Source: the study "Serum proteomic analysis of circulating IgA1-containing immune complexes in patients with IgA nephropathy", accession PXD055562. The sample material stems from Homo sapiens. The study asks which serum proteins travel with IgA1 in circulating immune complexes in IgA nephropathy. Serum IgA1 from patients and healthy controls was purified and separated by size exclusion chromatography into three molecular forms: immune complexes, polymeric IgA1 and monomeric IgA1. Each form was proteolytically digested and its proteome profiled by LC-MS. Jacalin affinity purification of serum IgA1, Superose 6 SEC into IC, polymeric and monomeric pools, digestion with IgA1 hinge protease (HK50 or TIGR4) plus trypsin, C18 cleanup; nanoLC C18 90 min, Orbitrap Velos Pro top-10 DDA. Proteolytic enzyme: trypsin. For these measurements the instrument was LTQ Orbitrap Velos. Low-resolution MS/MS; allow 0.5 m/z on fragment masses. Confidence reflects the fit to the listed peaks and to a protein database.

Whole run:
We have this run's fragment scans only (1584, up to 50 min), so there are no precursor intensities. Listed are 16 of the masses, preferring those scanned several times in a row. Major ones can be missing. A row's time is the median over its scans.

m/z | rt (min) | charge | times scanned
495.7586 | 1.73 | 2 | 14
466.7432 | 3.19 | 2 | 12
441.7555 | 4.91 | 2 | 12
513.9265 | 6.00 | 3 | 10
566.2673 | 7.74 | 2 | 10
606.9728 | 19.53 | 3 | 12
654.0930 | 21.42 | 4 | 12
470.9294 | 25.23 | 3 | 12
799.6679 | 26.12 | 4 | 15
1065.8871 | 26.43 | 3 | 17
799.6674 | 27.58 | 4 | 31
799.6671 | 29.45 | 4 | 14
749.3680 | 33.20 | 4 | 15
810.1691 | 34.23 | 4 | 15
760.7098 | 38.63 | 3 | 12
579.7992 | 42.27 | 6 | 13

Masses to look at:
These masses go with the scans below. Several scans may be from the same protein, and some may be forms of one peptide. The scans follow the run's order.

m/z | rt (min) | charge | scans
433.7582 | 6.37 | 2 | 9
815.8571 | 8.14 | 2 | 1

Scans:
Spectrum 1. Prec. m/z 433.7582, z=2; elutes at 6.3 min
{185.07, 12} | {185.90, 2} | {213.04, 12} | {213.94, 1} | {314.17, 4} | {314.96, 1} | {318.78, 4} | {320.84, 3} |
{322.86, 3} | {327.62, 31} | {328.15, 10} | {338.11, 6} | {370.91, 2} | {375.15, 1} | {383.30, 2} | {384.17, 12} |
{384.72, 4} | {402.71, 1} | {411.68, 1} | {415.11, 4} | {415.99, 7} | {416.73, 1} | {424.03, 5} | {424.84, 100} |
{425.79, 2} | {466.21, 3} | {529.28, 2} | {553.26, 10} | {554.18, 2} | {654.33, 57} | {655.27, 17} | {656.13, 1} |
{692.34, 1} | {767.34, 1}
Potential peptides:
- VLTSKYR	very high, 99%
From: Hemoglobin subunit alpha (HBA1, P69905) (or a close relative)
Annotation: 185.07 = a2; 213.04 = b2; 314.17 = b3; 318.78 = y5-H2O++; 327.62 = y5++; 338.11 = y2; 384.72 = y6++; 424.84 = p-H2O++; 466.21 = y3; 529.28 = b5; 553.26 = y4; 554.18 = y4 iso1; 654.33 = y5; 655.27 = y5 iso1; 692.34 = b6

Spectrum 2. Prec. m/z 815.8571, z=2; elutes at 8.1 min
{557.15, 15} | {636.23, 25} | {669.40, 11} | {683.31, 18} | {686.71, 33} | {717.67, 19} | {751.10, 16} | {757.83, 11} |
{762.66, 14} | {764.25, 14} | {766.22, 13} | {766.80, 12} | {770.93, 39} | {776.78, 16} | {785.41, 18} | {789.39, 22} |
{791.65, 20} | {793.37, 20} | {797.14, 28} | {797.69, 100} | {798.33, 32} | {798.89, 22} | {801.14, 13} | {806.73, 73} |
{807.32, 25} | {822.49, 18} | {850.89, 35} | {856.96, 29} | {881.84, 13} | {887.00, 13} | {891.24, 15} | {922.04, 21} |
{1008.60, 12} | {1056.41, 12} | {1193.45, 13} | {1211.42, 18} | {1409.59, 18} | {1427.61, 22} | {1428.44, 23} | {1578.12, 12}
Potential peptides:
- EETSGAYEKTDTDGK	very high, 99%
From: Protein AMBP (AMBP, P02760)
Annotation: 557.15 = b6-H2O; 636.23 = y6; 686.71 = y13++; 764.25 = y7; 806.73 = p-H2O++; 1056.41 = y9; 1193.45 = b11-H2O; 1211.42 = b11; 1409.59 = b13-H2O; 1427.61 = b13; 1428.44 = b13 iso1

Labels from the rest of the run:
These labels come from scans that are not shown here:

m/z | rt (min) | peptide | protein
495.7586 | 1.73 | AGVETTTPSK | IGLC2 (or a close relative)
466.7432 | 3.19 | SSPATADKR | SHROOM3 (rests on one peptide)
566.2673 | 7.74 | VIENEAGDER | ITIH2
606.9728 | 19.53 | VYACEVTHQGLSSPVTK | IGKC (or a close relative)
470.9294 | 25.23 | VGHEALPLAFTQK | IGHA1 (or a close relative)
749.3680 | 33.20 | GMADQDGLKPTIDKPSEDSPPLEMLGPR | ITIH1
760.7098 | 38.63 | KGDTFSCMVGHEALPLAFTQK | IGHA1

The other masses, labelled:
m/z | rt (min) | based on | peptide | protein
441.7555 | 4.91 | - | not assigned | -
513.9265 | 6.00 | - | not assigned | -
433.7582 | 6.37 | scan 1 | VLTSKYR | HBA1 (or a close relative)
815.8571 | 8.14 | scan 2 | EETSGAYEKTDTDGK | AMBP
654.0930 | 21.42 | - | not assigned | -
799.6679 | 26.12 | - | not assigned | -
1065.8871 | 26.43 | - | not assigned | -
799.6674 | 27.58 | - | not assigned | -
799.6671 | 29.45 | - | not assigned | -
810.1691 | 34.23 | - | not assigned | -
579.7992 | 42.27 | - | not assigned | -